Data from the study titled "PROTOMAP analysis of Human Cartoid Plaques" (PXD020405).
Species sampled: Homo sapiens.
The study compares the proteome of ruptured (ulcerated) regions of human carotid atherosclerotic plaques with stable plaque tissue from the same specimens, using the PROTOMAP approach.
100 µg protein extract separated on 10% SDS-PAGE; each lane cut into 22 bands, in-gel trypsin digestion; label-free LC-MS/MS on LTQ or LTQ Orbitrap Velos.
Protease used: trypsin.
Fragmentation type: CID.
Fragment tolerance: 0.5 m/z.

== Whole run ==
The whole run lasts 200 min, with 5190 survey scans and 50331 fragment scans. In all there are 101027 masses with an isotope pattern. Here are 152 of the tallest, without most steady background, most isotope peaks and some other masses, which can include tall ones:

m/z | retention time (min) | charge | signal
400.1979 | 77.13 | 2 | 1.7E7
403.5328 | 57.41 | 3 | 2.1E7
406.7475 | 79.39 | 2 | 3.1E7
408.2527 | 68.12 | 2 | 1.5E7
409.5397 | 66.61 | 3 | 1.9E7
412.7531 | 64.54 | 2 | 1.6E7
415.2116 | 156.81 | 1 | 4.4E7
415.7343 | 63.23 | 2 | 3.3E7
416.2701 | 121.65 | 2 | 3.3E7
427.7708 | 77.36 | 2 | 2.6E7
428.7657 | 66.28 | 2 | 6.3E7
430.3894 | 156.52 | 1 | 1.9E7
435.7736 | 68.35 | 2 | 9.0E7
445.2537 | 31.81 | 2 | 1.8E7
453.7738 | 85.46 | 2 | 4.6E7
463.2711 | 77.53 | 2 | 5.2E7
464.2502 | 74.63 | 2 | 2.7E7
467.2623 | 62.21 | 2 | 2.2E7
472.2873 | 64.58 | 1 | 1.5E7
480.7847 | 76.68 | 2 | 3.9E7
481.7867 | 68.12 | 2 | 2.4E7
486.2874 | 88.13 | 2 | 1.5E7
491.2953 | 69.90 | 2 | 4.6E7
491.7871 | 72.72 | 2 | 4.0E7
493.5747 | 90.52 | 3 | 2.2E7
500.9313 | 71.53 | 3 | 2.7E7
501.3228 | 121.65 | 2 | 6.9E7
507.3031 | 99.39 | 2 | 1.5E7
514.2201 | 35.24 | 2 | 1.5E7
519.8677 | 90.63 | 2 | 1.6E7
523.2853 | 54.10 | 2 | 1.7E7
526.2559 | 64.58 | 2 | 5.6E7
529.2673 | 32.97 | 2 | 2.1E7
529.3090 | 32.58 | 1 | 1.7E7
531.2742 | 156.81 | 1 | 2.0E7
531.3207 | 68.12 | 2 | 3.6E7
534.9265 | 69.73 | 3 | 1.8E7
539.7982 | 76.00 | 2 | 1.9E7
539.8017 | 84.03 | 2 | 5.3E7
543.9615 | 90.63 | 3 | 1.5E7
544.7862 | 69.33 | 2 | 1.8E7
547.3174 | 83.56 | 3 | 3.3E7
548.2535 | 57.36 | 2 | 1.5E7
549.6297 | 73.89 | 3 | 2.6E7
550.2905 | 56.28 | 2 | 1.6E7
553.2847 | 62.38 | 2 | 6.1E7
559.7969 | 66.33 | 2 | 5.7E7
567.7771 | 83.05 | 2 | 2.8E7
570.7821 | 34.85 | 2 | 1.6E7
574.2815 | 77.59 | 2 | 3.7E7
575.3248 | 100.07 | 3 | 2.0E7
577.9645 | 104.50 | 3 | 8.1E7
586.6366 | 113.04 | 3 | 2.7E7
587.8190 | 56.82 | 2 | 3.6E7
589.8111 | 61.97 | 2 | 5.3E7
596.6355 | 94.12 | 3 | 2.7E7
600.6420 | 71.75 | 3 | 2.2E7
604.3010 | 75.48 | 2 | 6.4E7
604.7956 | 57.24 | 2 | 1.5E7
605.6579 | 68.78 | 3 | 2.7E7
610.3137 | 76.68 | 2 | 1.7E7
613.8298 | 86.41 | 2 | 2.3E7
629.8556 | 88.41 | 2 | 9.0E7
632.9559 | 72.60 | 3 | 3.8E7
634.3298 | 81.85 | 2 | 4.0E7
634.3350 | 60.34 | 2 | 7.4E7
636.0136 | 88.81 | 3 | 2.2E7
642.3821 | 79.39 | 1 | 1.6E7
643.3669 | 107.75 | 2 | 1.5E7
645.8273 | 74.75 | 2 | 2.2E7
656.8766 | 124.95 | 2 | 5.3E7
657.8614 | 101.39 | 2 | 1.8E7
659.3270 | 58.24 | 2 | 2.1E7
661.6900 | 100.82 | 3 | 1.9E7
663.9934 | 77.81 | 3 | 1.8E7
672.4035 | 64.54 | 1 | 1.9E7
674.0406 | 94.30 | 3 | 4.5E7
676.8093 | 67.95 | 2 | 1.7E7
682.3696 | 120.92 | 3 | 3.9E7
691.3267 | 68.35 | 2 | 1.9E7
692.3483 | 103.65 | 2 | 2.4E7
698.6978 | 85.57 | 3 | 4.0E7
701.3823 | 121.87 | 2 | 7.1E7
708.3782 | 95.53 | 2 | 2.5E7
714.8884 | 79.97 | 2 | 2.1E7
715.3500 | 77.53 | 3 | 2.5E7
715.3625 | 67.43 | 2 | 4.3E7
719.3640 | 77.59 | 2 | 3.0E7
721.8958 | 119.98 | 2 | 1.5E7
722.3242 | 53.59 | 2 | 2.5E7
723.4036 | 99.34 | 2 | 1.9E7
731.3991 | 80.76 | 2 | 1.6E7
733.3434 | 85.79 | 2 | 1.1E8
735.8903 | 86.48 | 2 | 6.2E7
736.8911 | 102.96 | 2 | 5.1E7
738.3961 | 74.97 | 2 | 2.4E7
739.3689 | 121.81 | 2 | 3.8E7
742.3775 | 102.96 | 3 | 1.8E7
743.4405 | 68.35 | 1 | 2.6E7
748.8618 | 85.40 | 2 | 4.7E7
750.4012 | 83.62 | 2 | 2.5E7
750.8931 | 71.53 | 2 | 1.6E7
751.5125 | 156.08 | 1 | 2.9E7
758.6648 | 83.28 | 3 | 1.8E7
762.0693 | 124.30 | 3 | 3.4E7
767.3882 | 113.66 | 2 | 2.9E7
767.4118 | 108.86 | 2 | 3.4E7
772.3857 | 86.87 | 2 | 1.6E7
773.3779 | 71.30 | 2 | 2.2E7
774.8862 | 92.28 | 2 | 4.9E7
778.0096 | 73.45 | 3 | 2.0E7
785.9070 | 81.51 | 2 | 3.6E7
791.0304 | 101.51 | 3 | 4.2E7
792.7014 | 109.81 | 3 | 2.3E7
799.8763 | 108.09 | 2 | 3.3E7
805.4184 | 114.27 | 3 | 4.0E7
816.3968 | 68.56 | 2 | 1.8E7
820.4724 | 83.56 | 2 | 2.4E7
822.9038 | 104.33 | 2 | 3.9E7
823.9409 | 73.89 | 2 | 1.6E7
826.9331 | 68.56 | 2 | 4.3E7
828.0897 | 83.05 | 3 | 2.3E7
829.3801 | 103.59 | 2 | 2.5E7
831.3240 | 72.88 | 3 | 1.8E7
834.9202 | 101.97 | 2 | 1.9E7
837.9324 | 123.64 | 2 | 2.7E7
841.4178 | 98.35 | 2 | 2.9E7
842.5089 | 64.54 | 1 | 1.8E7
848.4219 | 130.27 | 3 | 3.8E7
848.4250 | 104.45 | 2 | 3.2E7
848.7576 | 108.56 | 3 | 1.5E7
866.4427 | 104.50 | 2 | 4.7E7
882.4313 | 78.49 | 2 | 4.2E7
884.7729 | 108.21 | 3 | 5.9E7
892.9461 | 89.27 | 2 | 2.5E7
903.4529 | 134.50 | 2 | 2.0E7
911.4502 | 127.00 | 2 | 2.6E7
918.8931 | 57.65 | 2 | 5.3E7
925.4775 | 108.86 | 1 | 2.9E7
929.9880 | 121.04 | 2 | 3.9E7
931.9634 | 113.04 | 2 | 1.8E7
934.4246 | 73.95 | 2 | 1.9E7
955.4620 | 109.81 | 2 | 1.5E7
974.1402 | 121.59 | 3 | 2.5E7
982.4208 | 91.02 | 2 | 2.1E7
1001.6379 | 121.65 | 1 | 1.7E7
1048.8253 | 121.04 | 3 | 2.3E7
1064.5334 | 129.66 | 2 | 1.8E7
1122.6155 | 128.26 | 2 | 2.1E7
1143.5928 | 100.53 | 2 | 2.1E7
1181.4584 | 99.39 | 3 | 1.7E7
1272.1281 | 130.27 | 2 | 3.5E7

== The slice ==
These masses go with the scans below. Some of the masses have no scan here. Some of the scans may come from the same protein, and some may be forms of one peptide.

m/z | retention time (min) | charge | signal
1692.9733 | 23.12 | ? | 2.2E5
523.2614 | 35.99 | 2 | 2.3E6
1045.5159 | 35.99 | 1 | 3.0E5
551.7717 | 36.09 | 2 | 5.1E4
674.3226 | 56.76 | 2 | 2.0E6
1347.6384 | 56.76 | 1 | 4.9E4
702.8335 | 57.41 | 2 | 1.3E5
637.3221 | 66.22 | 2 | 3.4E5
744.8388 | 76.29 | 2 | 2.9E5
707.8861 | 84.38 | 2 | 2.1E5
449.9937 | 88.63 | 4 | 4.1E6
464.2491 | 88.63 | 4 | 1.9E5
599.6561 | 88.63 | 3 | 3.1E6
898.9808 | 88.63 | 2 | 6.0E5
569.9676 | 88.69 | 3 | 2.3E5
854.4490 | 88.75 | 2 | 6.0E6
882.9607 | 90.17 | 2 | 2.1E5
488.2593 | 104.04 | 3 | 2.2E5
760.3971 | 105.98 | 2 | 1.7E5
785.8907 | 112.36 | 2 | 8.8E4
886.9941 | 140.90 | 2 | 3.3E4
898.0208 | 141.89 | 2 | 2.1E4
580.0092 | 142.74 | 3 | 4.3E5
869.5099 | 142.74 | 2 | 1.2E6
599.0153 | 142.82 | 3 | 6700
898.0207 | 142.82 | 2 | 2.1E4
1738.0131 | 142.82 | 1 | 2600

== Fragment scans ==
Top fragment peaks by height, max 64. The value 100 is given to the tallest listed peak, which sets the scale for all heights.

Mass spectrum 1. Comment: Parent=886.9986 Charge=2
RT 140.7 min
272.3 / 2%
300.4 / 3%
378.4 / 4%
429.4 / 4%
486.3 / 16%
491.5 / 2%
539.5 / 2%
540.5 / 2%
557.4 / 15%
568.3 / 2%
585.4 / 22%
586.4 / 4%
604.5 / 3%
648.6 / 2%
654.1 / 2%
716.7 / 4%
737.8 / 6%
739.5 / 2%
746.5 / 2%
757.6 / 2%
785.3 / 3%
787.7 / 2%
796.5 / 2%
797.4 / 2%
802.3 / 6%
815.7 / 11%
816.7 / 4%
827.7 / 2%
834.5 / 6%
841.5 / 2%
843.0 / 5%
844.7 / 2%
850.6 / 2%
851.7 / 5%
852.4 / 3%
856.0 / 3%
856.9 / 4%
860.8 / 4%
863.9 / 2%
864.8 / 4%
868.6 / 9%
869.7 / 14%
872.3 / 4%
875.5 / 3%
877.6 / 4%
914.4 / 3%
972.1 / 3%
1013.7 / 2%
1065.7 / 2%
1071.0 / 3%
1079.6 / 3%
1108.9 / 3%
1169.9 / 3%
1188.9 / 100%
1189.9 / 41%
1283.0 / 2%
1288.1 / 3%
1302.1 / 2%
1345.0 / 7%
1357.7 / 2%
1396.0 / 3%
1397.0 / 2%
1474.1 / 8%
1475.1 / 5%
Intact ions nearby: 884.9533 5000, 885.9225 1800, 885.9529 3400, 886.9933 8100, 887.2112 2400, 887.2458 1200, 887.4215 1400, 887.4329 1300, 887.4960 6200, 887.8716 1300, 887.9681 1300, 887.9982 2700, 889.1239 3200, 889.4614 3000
Labelled peaks: {"y4": 378.4, "y5 +I": 491.5, "y6 +L": 604.5, "y11": 1188.9, "y13 +GV": 1345.0, "y14 +E": 1474.1, "y14 2+": 737.8, "y15 2+ +E": 802.3, "b2 +(cam)-IE": 300.4, "b3 +E": 429.4, "b4 +G": 486.3, "b5 +V": 585.4, "b10": 1169.9, "b12 +LI": 1396.0, "a2": 272.3, "a5": 557.4, "b5 isotope": 586.4, "y11 isotope": 1189.9, "b12 isotope": 1397.0, "y14 isotope": 1475.1}
First choice: (cam)-IEEGVPQFLVLISSGK - possible or IE(cam)EGVPQFLVLISSGK - unlikely

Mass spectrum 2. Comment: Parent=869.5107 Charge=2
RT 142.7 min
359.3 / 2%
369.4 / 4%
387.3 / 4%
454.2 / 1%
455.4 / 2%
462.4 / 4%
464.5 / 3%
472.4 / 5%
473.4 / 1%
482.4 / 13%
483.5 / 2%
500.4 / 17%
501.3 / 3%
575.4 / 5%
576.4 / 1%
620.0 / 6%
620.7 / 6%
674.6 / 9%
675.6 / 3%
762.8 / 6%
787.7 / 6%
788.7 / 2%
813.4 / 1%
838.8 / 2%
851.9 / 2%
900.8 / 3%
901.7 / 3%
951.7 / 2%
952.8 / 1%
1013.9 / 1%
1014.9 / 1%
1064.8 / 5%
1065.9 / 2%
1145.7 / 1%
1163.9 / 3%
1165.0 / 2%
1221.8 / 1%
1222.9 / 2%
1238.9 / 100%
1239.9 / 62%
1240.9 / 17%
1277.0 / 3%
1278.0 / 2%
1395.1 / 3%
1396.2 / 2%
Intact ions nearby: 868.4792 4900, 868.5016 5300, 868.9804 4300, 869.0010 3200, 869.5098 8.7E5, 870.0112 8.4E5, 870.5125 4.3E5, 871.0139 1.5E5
Labelled peaks: {"y4": 462.4, "y5 +L": 575.4, "y6 +V": 674.6, "y7 +I": 787.7, "y8 +L": 900.8, "y11 +PQL": 1238.9, "y11 2+": 620.0, "y13 +GV": 1395.1, "y14 2+ +E": 762.8, "b5": 500.4, "b9": 951.7, "b10 +I": 1064.8, "b11 +V": 1163.9, "b12 +L": 1277.0, "b5-H2O": 482.4, "a5": 472.4, "b5-H2O isotope": 483.5, "b5 isotope": 501.3, "y5 isotope": 576.4, "y6 isotope": 675.6, "y7 isotope": 788.7, "b9 isotope": 952.8, "b10 isotope": 1065.9, "b11 isotope": 1165.0, "y11 isotope": 1239.9, "b12 isotope": 1278.0, "y13 isotope": 1396.2}
First choice: ITEGVPQLLIVLTADR - confident

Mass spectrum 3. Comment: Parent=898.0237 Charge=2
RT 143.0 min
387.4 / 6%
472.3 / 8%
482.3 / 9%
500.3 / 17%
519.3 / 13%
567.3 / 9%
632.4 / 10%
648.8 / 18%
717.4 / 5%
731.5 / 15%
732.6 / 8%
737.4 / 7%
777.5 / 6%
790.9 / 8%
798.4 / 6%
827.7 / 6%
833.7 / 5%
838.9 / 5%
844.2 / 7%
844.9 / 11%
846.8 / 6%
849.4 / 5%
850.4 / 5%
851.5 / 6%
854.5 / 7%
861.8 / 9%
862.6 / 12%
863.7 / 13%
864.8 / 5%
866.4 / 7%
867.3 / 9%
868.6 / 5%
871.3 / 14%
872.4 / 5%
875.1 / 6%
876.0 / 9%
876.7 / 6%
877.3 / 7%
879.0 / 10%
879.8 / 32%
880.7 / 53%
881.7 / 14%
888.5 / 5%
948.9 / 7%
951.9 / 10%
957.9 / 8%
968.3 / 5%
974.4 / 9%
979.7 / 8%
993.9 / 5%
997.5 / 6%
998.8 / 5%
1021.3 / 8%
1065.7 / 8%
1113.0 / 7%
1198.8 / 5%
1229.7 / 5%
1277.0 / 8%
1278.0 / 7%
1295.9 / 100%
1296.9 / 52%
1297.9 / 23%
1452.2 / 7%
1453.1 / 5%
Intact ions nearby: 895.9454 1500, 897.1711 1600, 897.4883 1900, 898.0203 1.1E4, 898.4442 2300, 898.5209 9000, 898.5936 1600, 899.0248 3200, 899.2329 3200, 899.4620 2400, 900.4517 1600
Against scan 2, the neutral mass is about 57.03 Da heavier. Shared peaks include scan 2's b5, b9 and b12. Shifted by that mass: that scan's y4 to 519.3, y5 to 632.4, y6 to 731.5, y7 to 844.9, y8 to 957.9.
Labelled peaks: {"y4": 519.3, "y5 +L": 632.4, "y6 +V": 731.5, "y7 +I": 844.9, "y8 +L": 957.9, "y10 +QL": 1198.8, "y11 +P": 1295.9, "y11 2+": 648.8, "b5": 500.3, "b9": 951.9, "b12 +IVL": 1277.0, "y7-NH3": 827.7, "b5-H2O": 482.3, "a5": 472.3, "y6 isotope": 732.6, "y11 isotope": 1296.9}
First choice: ITEGVPQLLIVLTAD(cam)R - likely

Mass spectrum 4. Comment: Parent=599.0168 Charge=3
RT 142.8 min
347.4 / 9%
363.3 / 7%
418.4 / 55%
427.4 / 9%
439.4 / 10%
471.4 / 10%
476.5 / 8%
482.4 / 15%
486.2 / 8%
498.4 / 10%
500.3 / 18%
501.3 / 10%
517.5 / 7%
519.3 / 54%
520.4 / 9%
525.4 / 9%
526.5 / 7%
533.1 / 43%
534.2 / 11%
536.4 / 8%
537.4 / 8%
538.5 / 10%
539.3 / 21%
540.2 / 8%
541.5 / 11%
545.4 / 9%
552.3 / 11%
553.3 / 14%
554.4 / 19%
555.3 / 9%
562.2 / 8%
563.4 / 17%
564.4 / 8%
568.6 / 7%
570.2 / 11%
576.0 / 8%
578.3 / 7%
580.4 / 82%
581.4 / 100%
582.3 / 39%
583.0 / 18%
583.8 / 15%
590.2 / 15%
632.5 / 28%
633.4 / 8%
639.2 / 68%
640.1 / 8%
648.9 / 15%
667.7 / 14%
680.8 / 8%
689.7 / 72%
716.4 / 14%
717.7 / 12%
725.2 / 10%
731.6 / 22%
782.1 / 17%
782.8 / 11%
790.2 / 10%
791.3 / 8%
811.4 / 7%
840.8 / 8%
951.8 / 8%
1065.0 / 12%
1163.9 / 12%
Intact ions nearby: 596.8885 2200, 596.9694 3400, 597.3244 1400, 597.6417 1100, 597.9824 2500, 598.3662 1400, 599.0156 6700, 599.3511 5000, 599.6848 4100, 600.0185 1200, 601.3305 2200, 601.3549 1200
Relative to scan 2, the neutral mass is about 57.02 Da heavier. Shared peaks include that scan's b5, b9 and b11. Moved by the same mass: scan 2's y4 to 519.3, y5 to 632.5, y6 to 731.6.
Labelled peaks: {"y2 +D(cam)R": 347.4, "y3 +A": 418.4, "y4 +T": 519.3, "y5 +L": 632.5, "y6 +V": 731.6, "b5": 500.3, "b7 2+ +PQ": 363.3, "b9 +LL": 951.8, "b9 2+": 476.5, "b10 2+ +I": 533.1, "b11 +V": 1163.9, "b12 2+ +L": 639.2, "b13 2+ +T": 689.7, "b14 2+ +A": 725.2, "b15 2+ +D(cam)": 811.4, "y13-H2O 2+": 717.7, "b5-H2O": 482.4, "y4 isotope": 520.4, "y5 isotope": 633.4}
First choice: ITEGVPQLLIVLTAD(cam)R - likely

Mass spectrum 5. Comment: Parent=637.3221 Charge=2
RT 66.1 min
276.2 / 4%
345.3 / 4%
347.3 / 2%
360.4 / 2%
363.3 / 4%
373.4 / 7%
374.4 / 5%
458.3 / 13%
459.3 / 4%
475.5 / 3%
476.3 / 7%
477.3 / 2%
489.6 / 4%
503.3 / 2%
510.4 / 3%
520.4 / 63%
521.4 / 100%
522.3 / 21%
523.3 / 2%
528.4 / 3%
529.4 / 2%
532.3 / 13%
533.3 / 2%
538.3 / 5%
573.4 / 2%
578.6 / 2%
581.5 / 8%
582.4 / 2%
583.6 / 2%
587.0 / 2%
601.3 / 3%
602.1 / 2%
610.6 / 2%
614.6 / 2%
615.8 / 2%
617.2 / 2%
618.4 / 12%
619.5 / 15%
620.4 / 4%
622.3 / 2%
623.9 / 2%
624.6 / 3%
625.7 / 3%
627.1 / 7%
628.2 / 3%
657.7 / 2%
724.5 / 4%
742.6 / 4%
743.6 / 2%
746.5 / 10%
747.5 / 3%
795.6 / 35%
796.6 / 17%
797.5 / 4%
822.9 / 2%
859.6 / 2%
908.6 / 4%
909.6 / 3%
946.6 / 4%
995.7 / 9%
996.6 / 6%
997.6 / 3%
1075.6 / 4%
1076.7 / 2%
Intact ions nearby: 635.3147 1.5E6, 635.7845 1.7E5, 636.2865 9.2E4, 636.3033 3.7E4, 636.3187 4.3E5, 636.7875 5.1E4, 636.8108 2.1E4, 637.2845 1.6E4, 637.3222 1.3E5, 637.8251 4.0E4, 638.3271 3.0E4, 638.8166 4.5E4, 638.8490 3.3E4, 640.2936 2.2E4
Labelled peaks: {"y2 +D(cam)R": 347.3, "y3 +Q": 475.5, "y4 +G": 532.3, "y6 +DV": 746.5, "y8 +SL": 946.6, "y9 +E": 1075.6, "b5": 528.4, "b7 +DV": 742.6, "y3-NH3": 458.3, "b5-H2O": 510.4, "b7-H2O": 724.5, "y3-NH3 isotope": 459.3, "y4 isotope": 533.3, "b7 isotope": 743.6, "y6 isotope": 747.5, "y9 isotope": 1076.7}
First choice: VVESLDVGQD(cam)R - possible

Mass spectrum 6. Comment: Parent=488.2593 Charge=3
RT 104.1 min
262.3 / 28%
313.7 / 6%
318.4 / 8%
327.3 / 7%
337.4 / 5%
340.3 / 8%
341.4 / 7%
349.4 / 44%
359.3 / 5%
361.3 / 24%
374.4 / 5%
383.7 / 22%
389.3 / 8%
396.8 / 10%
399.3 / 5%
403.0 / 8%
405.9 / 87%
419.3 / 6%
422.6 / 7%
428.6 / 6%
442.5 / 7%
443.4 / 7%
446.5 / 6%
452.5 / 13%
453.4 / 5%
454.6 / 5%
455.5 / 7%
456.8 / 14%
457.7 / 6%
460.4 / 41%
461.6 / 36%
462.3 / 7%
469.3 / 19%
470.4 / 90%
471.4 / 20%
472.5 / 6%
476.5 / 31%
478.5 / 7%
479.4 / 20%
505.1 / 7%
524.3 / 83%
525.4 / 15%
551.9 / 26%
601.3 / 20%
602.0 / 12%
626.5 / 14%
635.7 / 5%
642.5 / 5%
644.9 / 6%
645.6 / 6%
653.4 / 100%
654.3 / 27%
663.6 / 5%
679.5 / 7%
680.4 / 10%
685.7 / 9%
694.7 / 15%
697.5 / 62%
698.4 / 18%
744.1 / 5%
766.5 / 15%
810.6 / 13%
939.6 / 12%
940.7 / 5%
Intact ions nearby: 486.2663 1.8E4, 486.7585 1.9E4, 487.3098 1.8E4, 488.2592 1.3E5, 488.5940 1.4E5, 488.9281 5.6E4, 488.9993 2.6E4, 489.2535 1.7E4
Labelled peaks: {"y2 +SR": 262.3, "y3 +V": 361.3, "y4 +Y": 524.3, "y5 +E": 653.4, "y5 2+": 327.3, "y6 +L": 766.5, "y6 2+": 383.7, "y7 2+ +A": 419.3, "y8 2+ +N": 476.5, "b4": 455.5, "b6 +GN": 626.5, "b7 +A": 697.5, "b7 2+": 349.4, "b8 +L": 810.6, "b8 2+": 405.9, "b9 +E": 939.6, "b9 2+": 470.4, "b10 2+ +Y": 551.9, "b11 2+ +V": 601.3, "b12 2+ +S": 644.9, "b7-H2O 2+": 340.3, "b8-H2O 2+": 396.8, "y4 isotope": 525.4, "y5 isotope": 654.3, "b7 isotope": 698.4, "b9 isotope": 940.7}
First choice: QINVGNALEYVSR - confident

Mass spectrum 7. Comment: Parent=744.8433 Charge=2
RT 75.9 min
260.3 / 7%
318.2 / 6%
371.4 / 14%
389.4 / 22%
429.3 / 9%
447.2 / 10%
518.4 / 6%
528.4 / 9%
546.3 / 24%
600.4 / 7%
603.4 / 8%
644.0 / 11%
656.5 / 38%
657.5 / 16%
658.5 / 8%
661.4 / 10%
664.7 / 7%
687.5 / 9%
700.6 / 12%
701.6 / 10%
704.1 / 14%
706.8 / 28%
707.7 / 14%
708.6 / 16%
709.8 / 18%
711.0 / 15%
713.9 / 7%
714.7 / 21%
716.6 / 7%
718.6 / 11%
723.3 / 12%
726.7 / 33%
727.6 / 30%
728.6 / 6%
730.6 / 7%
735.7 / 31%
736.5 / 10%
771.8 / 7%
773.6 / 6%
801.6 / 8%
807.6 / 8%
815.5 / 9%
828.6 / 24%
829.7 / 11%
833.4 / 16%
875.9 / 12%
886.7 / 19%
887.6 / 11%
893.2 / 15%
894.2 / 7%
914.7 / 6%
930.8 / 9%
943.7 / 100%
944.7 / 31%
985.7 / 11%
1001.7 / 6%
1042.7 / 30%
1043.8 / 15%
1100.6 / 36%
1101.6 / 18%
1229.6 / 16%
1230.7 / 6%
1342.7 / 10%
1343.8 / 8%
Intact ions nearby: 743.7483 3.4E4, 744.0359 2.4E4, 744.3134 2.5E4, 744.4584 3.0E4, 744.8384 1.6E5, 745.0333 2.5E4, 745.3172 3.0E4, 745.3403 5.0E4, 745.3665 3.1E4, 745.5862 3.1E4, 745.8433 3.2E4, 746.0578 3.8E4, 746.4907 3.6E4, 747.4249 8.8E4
Labelled peaks: {"y2 +LK": 260.3, "y3 +E": 389.4, "y6 +PAV": 656.5, "y7 +D(cam)": 828.6, "y8 +D": 943.7, "y9 +V": 1042.7, "y11 2+ +DE": 644.0, "b3 +SDD": 318.2, "b4 +E": 447.2, "b5 +V": 546.3, "b6 +D": 661.4, "b7 +D(cam)": 833.4, "b9 +PA": 1001.7, "b10 +V": 1100.6, "b11 +E": 1229.6, "b12 +L": 1342.7, "y3-H2O": 371.4, "b4-H2O": 429.3, "b5-H2O": 528.4, "a5": 518.4, "precursor-H2O 2+": 735.7, "y6 isotope": 657.5, "y7 isotope": 829.7, "y8 isotope": 944.7, "y9 isotope": 1043.8, "b10 isotope": 1101.6, "b11 isotope": 1230.7, "b12 isotope": 1343.8}
First choice: SDDEVDD(cam)PAVELK - possible or SDDEVD(cam)DPAVELK - unlikely

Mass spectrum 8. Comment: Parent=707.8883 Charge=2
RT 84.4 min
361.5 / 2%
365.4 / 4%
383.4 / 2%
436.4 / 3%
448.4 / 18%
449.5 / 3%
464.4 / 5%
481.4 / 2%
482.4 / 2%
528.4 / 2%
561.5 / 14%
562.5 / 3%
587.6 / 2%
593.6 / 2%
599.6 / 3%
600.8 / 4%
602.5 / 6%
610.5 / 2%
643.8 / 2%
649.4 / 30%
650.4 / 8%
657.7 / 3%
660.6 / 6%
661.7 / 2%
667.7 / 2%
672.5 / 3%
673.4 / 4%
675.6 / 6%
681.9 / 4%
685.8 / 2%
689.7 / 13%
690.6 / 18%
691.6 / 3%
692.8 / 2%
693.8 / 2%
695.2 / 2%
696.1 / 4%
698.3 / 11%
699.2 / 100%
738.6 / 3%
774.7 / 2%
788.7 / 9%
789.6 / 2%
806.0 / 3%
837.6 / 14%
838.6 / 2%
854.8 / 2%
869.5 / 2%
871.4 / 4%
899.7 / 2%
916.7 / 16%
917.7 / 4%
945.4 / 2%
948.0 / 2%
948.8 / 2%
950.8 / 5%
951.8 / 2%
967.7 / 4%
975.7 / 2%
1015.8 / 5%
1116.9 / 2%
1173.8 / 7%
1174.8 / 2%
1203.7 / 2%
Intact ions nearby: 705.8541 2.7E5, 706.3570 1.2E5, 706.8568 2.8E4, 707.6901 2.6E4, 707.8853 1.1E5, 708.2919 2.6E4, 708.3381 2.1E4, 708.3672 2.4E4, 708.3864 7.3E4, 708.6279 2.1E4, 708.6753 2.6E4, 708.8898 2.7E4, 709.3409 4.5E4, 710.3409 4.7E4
Labelled peaks: {"y3 +SE(cam)R": 448.4, "y4 +I": 561.5, "y5 +V": 660.6, "y6 +Q": 788.7, "y7 +Q": 916.7, "y8 +V": 1015.8, "y10 +GT": 1173.8, "b9": 967.7, "y7-NH3": 899.7, "b4-NH3": 383.4, "b5-NH3": 482.4, "b7-NH3": 738.6, "b8-NH3": 837.6, "b9-NH3": 950.8, "precursor-H2O 2+": 699.2, "y3 isotope": 449.5, "y4 isotope": 562.5, "y5 isotope": 661.7, "y6 isotope": 789.6, "b8-NH3 isotope": 838.6, "y7 isotope": 917.7, "b9-NH3 isotope": 951.8, "y10 isotope": 1174.8}
First choice: QLGTVQQVISE(cam)R - likely

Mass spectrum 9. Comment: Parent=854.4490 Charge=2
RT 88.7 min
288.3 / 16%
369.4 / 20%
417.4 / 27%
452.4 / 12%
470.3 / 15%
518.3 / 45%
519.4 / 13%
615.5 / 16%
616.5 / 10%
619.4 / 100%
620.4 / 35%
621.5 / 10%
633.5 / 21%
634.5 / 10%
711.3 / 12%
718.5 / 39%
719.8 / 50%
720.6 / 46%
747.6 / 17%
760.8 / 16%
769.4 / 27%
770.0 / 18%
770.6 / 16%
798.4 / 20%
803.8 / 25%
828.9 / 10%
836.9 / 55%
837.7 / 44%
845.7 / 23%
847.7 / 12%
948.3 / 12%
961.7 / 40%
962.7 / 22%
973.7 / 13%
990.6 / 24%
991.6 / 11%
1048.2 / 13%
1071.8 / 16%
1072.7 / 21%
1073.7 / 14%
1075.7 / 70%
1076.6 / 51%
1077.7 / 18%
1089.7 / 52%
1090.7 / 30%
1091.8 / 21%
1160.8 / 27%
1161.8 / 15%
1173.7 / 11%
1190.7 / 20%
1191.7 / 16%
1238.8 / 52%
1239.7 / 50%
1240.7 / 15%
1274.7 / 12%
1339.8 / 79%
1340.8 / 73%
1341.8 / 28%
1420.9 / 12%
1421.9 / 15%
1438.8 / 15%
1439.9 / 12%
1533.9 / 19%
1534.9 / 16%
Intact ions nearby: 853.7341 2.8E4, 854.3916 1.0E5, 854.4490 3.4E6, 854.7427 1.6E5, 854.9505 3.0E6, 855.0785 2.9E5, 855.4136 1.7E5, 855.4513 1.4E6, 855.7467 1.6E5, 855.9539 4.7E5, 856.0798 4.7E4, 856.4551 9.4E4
Labelled peaks: {"y2 +IR": 288.3, "y3 +E": 417.4, "y4 +T": 518.3, "y5 +T": 619.4, "y6 +V": 718.5, "y7 +E": 847.7, "y8 +N": 961.7, "y9 +N": 1075.7, "y10 +Y": 1238.8, "y11 +T": 1339.8, "y12 +V": 1438.8, "y12 2+": 719.8, "y13 2+ +V": 769.4, "b4": 369.4, "b5 +T": 470.3, "b6 +Y": 633.5, "b7 +N": 747.6, "b9 +NE": 990.6, "b10 +V": 1089.7, "b11 +T": 1190.7, "b14 +TEI": 1533.9, "b5-H2O": 452.4, "b6-H2O": 615.5, "b10-NH3": 1072.7, "b11-NH3": 1173.7, "b12-NH3": 1274.7, "b13 or y12-H2O": 1420.9, "precursor-H2O 2+": 845.7, "y4 isotope": 519.4, "y5 isotope": 620.4, "b6 isotope": 634.5, "y8 isotope": 962.7, "b9 isotope": 991.6, "b10-NH3 isotope": 1073.7, "y9 isotope": 1076.6, "b10 isotope": 1090.7, "b11 isotope": 1191.7, "y10 isotope": 1239.7, "y11 isotope": 1340.8, "y12 isotope": 1439.9, "b14 isotope": 1534.9}
First choice: VAVVTYNNEVTTEIR - confident

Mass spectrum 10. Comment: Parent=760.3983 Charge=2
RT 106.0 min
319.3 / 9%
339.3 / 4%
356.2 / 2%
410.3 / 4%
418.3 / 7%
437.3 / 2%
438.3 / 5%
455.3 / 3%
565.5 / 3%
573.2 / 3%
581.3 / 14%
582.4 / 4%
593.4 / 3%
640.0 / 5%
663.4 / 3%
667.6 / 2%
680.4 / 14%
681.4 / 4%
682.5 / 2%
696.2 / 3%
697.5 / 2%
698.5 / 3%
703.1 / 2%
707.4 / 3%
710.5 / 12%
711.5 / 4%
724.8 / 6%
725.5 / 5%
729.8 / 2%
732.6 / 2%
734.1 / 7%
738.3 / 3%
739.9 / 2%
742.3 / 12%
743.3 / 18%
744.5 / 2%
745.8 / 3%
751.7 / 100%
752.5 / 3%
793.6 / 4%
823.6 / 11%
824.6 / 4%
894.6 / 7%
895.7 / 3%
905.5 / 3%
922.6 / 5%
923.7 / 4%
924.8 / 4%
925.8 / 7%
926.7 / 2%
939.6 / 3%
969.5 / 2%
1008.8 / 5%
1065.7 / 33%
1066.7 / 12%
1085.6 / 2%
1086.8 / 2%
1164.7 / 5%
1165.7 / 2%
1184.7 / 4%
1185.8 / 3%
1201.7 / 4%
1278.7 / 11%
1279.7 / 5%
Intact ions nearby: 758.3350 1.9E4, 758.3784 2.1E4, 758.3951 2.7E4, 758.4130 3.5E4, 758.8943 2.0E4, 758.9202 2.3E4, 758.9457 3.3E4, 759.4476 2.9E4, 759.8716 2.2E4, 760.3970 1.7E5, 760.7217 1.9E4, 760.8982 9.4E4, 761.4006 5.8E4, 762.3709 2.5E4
Labelled peaks: none
First choice: unidentified

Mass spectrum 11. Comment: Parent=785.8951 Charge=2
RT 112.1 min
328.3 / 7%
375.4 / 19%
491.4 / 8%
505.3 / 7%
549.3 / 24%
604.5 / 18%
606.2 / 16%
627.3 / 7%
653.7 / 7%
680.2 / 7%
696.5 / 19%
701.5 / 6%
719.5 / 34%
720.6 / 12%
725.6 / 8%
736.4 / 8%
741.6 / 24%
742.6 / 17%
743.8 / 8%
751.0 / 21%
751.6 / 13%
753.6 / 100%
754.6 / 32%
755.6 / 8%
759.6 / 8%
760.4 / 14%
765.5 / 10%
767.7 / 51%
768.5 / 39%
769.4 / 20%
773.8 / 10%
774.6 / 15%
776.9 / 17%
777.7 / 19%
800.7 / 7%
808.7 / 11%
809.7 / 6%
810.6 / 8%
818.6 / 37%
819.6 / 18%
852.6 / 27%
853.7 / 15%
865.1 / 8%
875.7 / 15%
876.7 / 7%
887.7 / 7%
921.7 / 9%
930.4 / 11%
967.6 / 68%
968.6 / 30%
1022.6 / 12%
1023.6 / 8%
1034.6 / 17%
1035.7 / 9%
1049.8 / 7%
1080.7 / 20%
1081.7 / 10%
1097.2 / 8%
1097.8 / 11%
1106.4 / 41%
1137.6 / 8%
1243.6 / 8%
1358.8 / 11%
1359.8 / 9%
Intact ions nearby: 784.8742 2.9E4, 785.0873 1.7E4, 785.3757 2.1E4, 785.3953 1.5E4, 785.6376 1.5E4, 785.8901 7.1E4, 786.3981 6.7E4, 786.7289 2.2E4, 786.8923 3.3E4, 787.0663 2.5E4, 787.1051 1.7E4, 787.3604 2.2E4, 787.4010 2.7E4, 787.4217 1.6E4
Labelled peaks: {"y4": 549.3, "y5 +F": 696.5, "y6 +G": 753.6, "y7 +V": 852.6, "y8 +D": 967.6, "y9 +L": 1080.7, "y10 +Y": 1243.6, "y11 +D": 1358.8, "y11 2+": 680.2, "b3 +LVD": 328.3, "b4 +Y": 491.4, "b5 +L": 604.5, "b6 +D": 719.5, "b7 +V": 818.6, "b8 +G": 875.7, "b9 +F": 1022.6, "b6-H2O": 701.5, "b7-H2O": 800.7, "precursor-H2O 2+": 776.9, "b6 isotope": 720.6, "y6 isotope": 754.6, "b7 isotope": 819.6, "y7 isotope": 853.7, "b8 isotope": 876.7, "y8 isotope": 968.6, "b9 isotope": 1023.6, "y9 isotope": 1081.7, "y11 isotope": 1359.8}
First choice: LVDYLDVGFD(cam)TTR - possible

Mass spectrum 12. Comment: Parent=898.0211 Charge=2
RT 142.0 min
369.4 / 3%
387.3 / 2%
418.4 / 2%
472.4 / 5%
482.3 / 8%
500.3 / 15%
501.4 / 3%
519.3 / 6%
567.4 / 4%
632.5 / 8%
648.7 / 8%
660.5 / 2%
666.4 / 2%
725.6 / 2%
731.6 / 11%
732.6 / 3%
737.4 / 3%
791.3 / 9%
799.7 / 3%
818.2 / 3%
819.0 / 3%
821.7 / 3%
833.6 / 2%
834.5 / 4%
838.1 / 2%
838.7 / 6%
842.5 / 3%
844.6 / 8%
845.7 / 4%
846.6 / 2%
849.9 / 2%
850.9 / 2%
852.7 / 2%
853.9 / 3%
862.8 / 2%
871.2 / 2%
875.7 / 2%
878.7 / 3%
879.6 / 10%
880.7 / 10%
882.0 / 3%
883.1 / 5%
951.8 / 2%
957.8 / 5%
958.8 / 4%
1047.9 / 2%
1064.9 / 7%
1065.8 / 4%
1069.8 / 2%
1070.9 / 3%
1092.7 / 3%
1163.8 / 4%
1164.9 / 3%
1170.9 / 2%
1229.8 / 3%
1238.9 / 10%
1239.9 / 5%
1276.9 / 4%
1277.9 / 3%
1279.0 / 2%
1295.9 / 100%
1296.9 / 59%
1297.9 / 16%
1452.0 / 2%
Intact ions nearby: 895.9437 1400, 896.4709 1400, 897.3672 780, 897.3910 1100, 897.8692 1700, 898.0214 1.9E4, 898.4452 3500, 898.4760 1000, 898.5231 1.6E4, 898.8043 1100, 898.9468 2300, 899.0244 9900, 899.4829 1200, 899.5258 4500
Against scan 2, this peptide measures about 57.02 Da heavier. Shared peaks include scan 2's b5, b9, b10, b11 and b12. Shifted by that mass: scan 2's y4 to 519.3, y5 to 632.5, y6 to 731.6, y7 to 844.6, y8 to 957.8.
Labelled peaks: {"y3 +AD(cam)R": 418.4, "y4 +T": 519.3, "y5 +L": 632.5, "y6 +V": 731.6, "y7 +I": 844.6, "y8 +L": 957.8, "y9 +L": 1070.9, "y11 +PQ": 1295.9, "y11 2+": 648.7, "y13 +GV": 1452.0, "y14 2+ +E": 791.3, "b5": 500.3, "b7 +PQ": 725.6, "b8 +L": 838.7, "b9 +L": 951.8, "b10 +I": 1064.9, "b11 +V": 1163.8, "b12 +L": 1276.9, "b5-H2O": 482.3, "b8-NH3": 821.7, "b10-NH3": 1047.9, "a5": 472.4, "y6 isotope": 732.6, "y7 isotope": 845.7, "b10 isotope": 1065.8, "b11 isotope": 1164.9, "y11 isotope": 1296.9}
First choice: ITEGVPQLLIVLTAD(cam)R - likely

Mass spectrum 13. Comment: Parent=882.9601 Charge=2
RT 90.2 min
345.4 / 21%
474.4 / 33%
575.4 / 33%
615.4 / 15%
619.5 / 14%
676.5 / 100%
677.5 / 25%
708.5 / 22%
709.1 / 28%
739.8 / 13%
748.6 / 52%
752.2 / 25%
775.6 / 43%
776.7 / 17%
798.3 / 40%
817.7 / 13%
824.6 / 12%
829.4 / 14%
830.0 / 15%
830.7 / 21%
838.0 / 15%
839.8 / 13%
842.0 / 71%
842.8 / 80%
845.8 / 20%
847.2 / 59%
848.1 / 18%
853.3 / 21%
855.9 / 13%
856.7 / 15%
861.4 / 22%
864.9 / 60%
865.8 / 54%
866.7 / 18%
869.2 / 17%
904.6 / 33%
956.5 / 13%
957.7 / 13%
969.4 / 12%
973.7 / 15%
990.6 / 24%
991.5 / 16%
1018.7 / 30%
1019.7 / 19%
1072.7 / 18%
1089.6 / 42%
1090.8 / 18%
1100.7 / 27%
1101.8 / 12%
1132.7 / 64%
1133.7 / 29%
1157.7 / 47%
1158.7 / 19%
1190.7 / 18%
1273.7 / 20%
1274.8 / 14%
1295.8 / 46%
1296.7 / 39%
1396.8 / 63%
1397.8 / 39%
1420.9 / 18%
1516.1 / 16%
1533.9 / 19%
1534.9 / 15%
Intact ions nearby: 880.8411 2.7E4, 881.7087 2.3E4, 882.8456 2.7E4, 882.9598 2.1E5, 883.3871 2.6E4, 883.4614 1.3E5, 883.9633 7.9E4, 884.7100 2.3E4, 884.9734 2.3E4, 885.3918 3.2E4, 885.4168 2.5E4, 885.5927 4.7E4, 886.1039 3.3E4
Labelled peaks: none
First choice: none found

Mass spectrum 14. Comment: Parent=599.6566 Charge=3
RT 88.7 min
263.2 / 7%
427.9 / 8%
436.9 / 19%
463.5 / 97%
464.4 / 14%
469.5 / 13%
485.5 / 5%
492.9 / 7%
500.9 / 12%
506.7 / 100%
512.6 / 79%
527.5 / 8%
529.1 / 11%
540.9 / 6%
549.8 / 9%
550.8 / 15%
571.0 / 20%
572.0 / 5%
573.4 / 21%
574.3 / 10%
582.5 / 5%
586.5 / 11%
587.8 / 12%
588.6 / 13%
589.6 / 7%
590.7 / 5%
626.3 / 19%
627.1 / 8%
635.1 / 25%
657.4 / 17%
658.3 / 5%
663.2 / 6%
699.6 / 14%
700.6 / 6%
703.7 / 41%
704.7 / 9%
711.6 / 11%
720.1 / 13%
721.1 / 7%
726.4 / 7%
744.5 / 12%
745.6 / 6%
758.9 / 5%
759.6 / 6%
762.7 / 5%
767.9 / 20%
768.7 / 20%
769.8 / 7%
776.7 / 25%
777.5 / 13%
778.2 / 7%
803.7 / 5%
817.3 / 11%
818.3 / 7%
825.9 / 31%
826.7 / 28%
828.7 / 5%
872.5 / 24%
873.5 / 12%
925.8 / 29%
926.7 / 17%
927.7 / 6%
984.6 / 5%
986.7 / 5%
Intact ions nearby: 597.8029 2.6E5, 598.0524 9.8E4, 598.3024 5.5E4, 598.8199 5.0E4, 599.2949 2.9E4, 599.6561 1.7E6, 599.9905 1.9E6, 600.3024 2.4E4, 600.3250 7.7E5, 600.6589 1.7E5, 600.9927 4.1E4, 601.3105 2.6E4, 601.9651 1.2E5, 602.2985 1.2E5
Labelled peaks: {"y5": 586.5, "y6 +I": 699.6, "y7 +E": 828.7, "y8 +P": 925.8, "y8 2+": 463.5, "y9 2+ +K": 527.5, "y10 2+ +S": 571.0, "y11 2+ +Q": 635.1, "y12 2+ +H": 703.7, "y12 3+": 469.5, "y13 3+ +E": 512.6, "b2 +FD": 263.2, "b4 +EH": 529.1, "b5 +Q": 657.4, "b6 +S": 744.5, "b7 +K": 872.5, "b7 2+": 436.9, "b8 2+ +P": 485.5, "b9 2+ +E": 549.8, "b11 2+ +IL": 663.2, "b12 2+ +N": 720.1, "b13 2+ +L": 776.7, "b6-H2O": 726.4, "b14 2+ or y14 2+": 825.9, "b5 isotope": 658.3, "y6 isotope": 700.6, "b6 isotope": 745.6, "b7 isotope": 873.5, "y8 isotope": 926.7}
First choice: FDEHQSKPEILNLVK - confident

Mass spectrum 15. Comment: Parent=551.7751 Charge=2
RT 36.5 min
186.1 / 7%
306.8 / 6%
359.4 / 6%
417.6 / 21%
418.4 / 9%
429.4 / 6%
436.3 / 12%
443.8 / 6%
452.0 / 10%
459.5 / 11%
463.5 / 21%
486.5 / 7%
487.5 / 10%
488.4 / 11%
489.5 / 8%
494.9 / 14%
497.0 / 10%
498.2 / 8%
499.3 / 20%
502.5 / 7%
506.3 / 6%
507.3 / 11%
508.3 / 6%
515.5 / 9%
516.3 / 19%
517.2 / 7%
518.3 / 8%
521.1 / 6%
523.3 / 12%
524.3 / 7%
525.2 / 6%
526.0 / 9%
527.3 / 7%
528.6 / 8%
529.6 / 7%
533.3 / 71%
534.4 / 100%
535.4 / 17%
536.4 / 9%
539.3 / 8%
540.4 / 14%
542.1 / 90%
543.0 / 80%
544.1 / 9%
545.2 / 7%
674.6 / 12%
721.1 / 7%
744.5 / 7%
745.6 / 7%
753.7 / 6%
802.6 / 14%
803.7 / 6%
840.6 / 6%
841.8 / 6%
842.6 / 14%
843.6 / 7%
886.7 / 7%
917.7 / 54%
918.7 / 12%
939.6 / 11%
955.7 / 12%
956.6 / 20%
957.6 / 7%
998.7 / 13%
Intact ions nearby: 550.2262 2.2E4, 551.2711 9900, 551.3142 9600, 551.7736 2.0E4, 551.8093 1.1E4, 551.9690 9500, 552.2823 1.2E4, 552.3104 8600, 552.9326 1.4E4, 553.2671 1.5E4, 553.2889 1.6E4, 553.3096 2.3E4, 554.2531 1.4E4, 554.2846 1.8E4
Labelled peaks: none
First choice: unassigned

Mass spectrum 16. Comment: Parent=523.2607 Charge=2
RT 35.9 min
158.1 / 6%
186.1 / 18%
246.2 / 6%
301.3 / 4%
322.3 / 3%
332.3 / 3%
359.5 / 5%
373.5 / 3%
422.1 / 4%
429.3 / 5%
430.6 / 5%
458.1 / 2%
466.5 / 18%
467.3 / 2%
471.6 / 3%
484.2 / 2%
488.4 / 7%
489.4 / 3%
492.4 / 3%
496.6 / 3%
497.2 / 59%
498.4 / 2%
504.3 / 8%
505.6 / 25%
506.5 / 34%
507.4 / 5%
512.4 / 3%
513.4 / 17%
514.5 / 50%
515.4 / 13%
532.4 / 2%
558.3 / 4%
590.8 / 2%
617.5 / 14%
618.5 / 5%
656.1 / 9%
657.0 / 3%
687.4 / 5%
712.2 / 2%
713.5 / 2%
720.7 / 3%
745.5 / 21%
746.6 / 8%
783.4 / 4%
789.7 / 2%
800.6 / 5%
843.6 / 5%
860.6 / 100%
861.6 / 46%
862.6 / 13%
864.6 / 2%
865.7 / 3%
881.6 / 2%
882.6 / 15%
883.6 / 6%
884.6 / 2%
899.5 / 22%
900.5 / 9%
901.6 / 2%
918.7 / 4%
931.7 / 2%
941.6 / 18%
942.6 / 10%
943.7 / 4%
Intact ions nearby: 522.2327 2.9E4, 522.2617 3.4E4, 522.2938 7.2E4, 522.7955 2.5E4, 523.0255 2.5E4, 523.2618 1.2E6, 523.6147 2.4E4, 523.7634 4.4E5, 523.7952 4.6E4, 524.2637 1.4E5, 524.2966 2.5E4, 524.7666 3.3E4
Labelled peaks: {"y2 +VK": 246.2, "y3 +L": 359.5, "y4 +E": 488.4, "y5 +E": 617.5, "y6 +Q": 745.5, "y7 +D": 860.6, "y8 +A": 931.7, "y8 2+": 466.5, "b2 +NA": 186.1, "b3 +D": 301.3, "b4 +Q": 429.3, "b5 +E": 558.3, "b6 +E": 687.4, "b7 +L": 800.6, "b8 +V": 899.5, "y7-NH3": 843.6, "b7-NH3": 783.4, "b8-H2O": 881.6, "b8-NH3": 882.6, "a2": 158.1, "precursor-H2O 2+": 514.5, "y5 isotope": 618.5, "y6 isotope": 746.6, "y7 isotope": 861.6, "b8-NH3 isotope": 883.6, "b8 isotope": 900.5}
First choice: NADQEELVK - confident

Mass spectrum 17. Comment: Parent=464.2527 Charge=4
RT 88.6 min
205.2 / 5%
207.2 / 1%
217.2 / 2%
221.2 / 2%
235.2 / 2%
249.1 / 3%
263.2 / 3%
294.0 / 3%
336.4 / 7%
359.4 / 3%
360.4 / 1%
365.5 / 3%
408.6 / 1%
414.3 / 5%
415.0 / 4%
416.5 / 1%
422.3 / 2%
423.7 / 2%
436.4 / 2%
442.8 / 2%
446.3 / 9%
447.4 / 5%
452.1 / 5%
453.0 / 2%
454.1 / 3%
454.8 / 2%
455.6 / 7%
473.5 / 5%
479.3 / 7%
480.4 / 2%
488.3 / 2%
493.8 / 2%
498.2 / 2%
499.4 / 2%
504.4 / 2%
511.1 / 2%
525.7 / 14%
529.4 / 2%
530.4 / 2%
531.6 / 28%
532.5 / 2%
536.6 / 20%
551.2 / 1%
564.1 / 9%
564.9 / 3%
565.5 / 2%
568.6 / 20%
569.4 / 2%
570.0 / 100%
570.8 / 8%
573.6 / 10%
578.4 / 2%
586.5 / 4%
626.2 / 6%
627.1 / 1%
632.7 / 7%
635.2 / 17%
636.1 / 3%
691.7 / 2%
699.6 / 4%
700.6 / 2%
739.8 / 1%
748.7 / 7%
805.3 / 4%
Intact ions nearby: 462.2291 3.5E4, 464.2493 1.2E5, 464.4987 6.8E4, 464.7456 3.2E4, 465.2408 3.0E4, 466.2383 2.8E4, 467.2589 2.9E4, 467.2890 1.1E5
Labelled peaks: none
First choice: unassigned

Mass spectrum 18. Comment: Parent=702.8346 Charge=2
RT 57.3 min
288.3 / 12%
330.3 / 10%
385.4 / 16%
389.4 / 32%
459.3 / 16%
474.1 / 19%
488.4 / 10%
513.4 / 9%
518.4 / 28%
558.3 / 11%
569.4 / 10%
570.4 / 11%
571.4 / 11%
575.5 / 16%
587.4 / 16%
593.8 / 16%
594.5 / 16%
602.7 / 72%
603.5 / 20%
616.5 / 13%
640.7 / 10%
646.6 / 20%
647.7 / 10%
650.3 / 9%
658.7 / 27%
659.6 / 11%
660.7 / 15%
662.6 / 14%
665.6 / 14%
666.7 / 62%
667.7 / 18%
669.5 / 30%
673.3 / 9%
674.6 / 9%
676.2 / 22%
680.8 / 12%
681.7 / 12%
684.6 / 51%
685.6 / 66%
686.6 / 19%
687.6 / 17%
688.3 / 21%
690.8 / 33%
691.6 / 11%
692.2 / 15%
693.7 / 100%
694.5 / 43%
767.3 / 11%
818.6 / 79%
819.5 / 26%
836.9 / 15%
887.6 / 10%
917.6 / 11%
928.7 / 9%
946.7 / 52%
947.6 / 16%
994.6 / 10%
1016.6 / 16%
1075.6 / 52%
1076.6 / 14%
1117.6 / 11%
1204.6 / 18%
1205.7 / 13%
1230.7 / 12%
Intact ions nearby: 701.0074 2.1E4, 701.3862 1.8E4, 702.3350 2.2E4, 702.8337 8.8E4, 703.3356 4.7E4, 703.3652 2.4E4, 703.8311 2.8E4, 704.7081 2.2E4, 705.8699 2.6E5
Labelled peaks: {"y2 +LR": 288.3, "y3 +T": 389.4, "y4 +E": 518.4, "y5 +Q": 646.6, "y6 +D(cam)": 818.6, "y7 +Q": 946.7, "y7 2+": 474.1, "y8 +E": 1075.6, "y9 +E": 1204.6, "y9 2+": 602.7, "b3 +SLE": 330.3, "b4 +E": 459.3, "b5 +Q": 587.4, "b7 +D(cam)Q": 887.6, "b8 +E": 1016.6, "b9 +T": 1117.6, "b10 +L": 1230.7, "b5-H2O": 569.4, "b5-NH3": 570.4, "precursor-H2O 2+": 693.7, "y5 isotope": 647.7, "y6 isotope": 819.5, "y7 isotope": 947.6, "y8 isotope": 1076.6, "y9 isotope": 1205.7}
First choice: SLEEQD(cam)QETLR - likely or SLEEQDQE(cam)TLR - unlikely

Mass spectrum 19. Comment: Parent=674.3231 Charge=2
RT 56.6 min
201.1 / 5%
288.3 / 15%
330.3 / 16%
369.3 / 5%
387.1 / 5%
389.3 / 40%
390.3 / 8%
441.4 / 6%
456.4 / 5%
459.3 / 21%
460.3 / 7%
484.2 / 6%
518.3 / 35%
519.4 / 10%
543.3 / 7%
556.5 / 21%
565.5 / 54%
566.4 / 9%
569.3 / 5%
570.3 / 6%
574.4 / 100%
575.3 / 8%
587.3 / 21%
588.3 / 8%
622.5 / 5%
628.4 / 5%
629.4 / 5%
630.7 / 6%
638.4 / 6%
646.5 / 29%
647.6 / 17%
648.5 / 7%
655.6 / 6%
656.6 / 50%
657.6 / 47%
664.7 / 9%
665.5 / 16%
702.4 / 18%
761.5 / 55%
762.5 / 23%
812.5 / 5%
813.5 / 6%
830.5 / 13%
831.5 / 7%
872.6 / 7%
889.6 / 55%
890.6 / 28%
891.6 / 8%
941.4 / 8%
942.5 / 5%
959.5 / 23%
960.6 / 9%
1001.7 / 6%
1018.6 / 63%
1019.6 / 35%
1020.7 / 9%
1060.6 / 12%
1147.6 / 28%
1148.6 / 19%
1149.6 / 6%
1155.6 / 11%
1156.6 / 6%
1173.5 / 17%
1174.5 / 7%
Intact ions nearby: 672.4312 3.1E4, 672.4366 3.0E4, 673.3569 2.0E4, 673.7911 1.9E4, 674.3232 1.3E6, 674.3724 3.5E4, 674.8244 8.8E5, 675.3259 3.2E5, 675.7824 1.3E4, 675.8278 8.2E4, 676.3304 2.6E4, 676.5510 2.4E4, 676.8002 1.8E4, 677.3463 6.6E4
Labelled peaks: {"y2 +LR": 288.3, "y3 +T": 389.3, "y4 +E": 518.3, "y5 +Q": 646.5, "y6 +D": 761.5, "y7 +Q": 889.6, "y8 +E": 1018.6, "y9 +E": 1147.6, "y9 2+": 574.4, "b2 +SL": 201.1, "b3 +E": 330.3, "b4 +E": 459.3, "b5 +Q": 587.3, "b6 +D": 702.4, "b7 +Q": 830.5, "b8 +E": 959.5, "b9 +T": 1060.6, "b10 +L": 1173.5, "y5-H2O": 628.4, "y5-NH3": 629.4, "y7-NH3": 872.6, "y9-H2O 2+": 565.5, "b4-H2O": 441.4, "b5-H2O": 569.3, "b5-NH3": 570.3, "b7-H2O": 812.5, "b7-NH3": 813.5, "b8-H2O": 941.4, "b10-H2O": 1155.6, "precursor-H2O 2+": 665.5, "y3 isotope": 390.3, "b4 isotope": 460.3, "y4 isotope": 519.4, "b5 isotope": 588.3, "y6 isotope": 762.5, "b7 isotope": 831.5, "y7 isotope": 890.6, "b8 isotope": 960.6, "y8 isotope": 1019.6, "y9 isotope": 1148.6, "b10 isotope": 1174.5}
First choice: SLEEQDQETLR - confident

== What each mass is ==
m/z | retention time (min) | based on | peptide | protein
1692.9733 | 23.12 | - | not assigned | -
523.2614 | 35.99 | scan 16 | NADQEELVK | COL6A3
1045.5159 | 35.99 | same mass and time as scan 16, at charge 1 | NADQEELVK | COL6A3
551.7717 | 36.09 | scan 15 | not assigned | -
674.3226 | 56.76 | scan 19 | SLEEQDQETLR | NES
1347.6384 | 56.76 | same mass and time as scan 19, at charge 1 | SLEEQDQETLR | NES
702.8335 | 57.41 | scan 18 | SLEEQD(cam)QETLR (uncertain) | NES, if the peptide is right
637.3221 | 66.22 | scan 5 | VVESLDVGQD(cam)R (only a guess) | COL6A3, if the peptide is right
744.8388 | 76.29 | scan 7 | SDDEVDD(cam)PAVELK (uncertain) | COL6A3, if the peptide is right
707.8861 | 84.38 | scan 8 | QLGTVQQVISE(cam)R (uncertain) | COL6A3, if the peptide is right
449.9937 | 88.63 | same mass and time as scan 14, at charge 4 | FDEHQSKPEILNLVK | COL6A3
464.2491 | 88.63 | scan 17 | not assigned | -
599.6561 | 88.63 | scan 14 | FDEHQSKPEILNLVK | COL6A3
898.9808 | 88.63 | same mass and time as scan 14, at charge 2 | FDEHQSKPEILNLVK | COL6A3
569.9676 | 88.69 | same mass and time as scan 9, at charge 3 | VAVVTYNNEVTTEIR | COL6A3
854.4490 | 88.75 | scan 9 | VAVVTYNNEVTTEIR | COL6A3
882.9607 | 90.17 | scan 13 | not assigned | -
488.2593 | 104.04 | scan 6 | QINVGNALEYVSR | COL6A3
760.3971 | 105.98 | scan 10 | not assigned | -
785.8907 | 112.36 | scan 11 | LVDYLDVGFD(cam)TTR (uncertain) | COL6A3, if the peptide is right
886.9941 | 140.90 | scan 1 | (cam)-IEEGVPQFLVLISSGK (uncertain) | COL6A3, if the peptide is right
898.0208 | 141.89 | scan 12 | ITEGVPQLLIVLTAD(cam)R (uncertain) | COL6A3, if the peptide is right
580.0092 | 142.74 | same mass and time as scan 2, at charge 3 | ITEGVPQLLIVLTADR | COL6A3
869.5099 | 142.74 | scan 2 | ITEGVPQLLIVLTADR | COL6A3
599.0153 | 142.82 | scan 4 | ITEGVPQLLIVLTAD(cam)R (uncertain) | COL6A3, if the peptide is right
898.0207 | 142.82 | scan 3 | ITEGVPQLLIVLTAD(cam)R (uncertain) | COL6A3, if the peptide is right
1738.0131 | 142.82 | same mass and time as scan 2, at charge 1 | ITEGVPQLLIVLTADR | COL6A3

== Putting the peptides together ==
- Scans 2, 6, 9, 14 and 16: 5 peptides of Collagen alpha-3(VI) chain (COL6A3, P12111). These scans cover residues 890-904, 1128-1143, 1309-1321, 1372-1380 and 2445-2459 of its 3177 residues. Scans 1, 3, 4, 5, 7, 8, 11 and 12 may belong here too.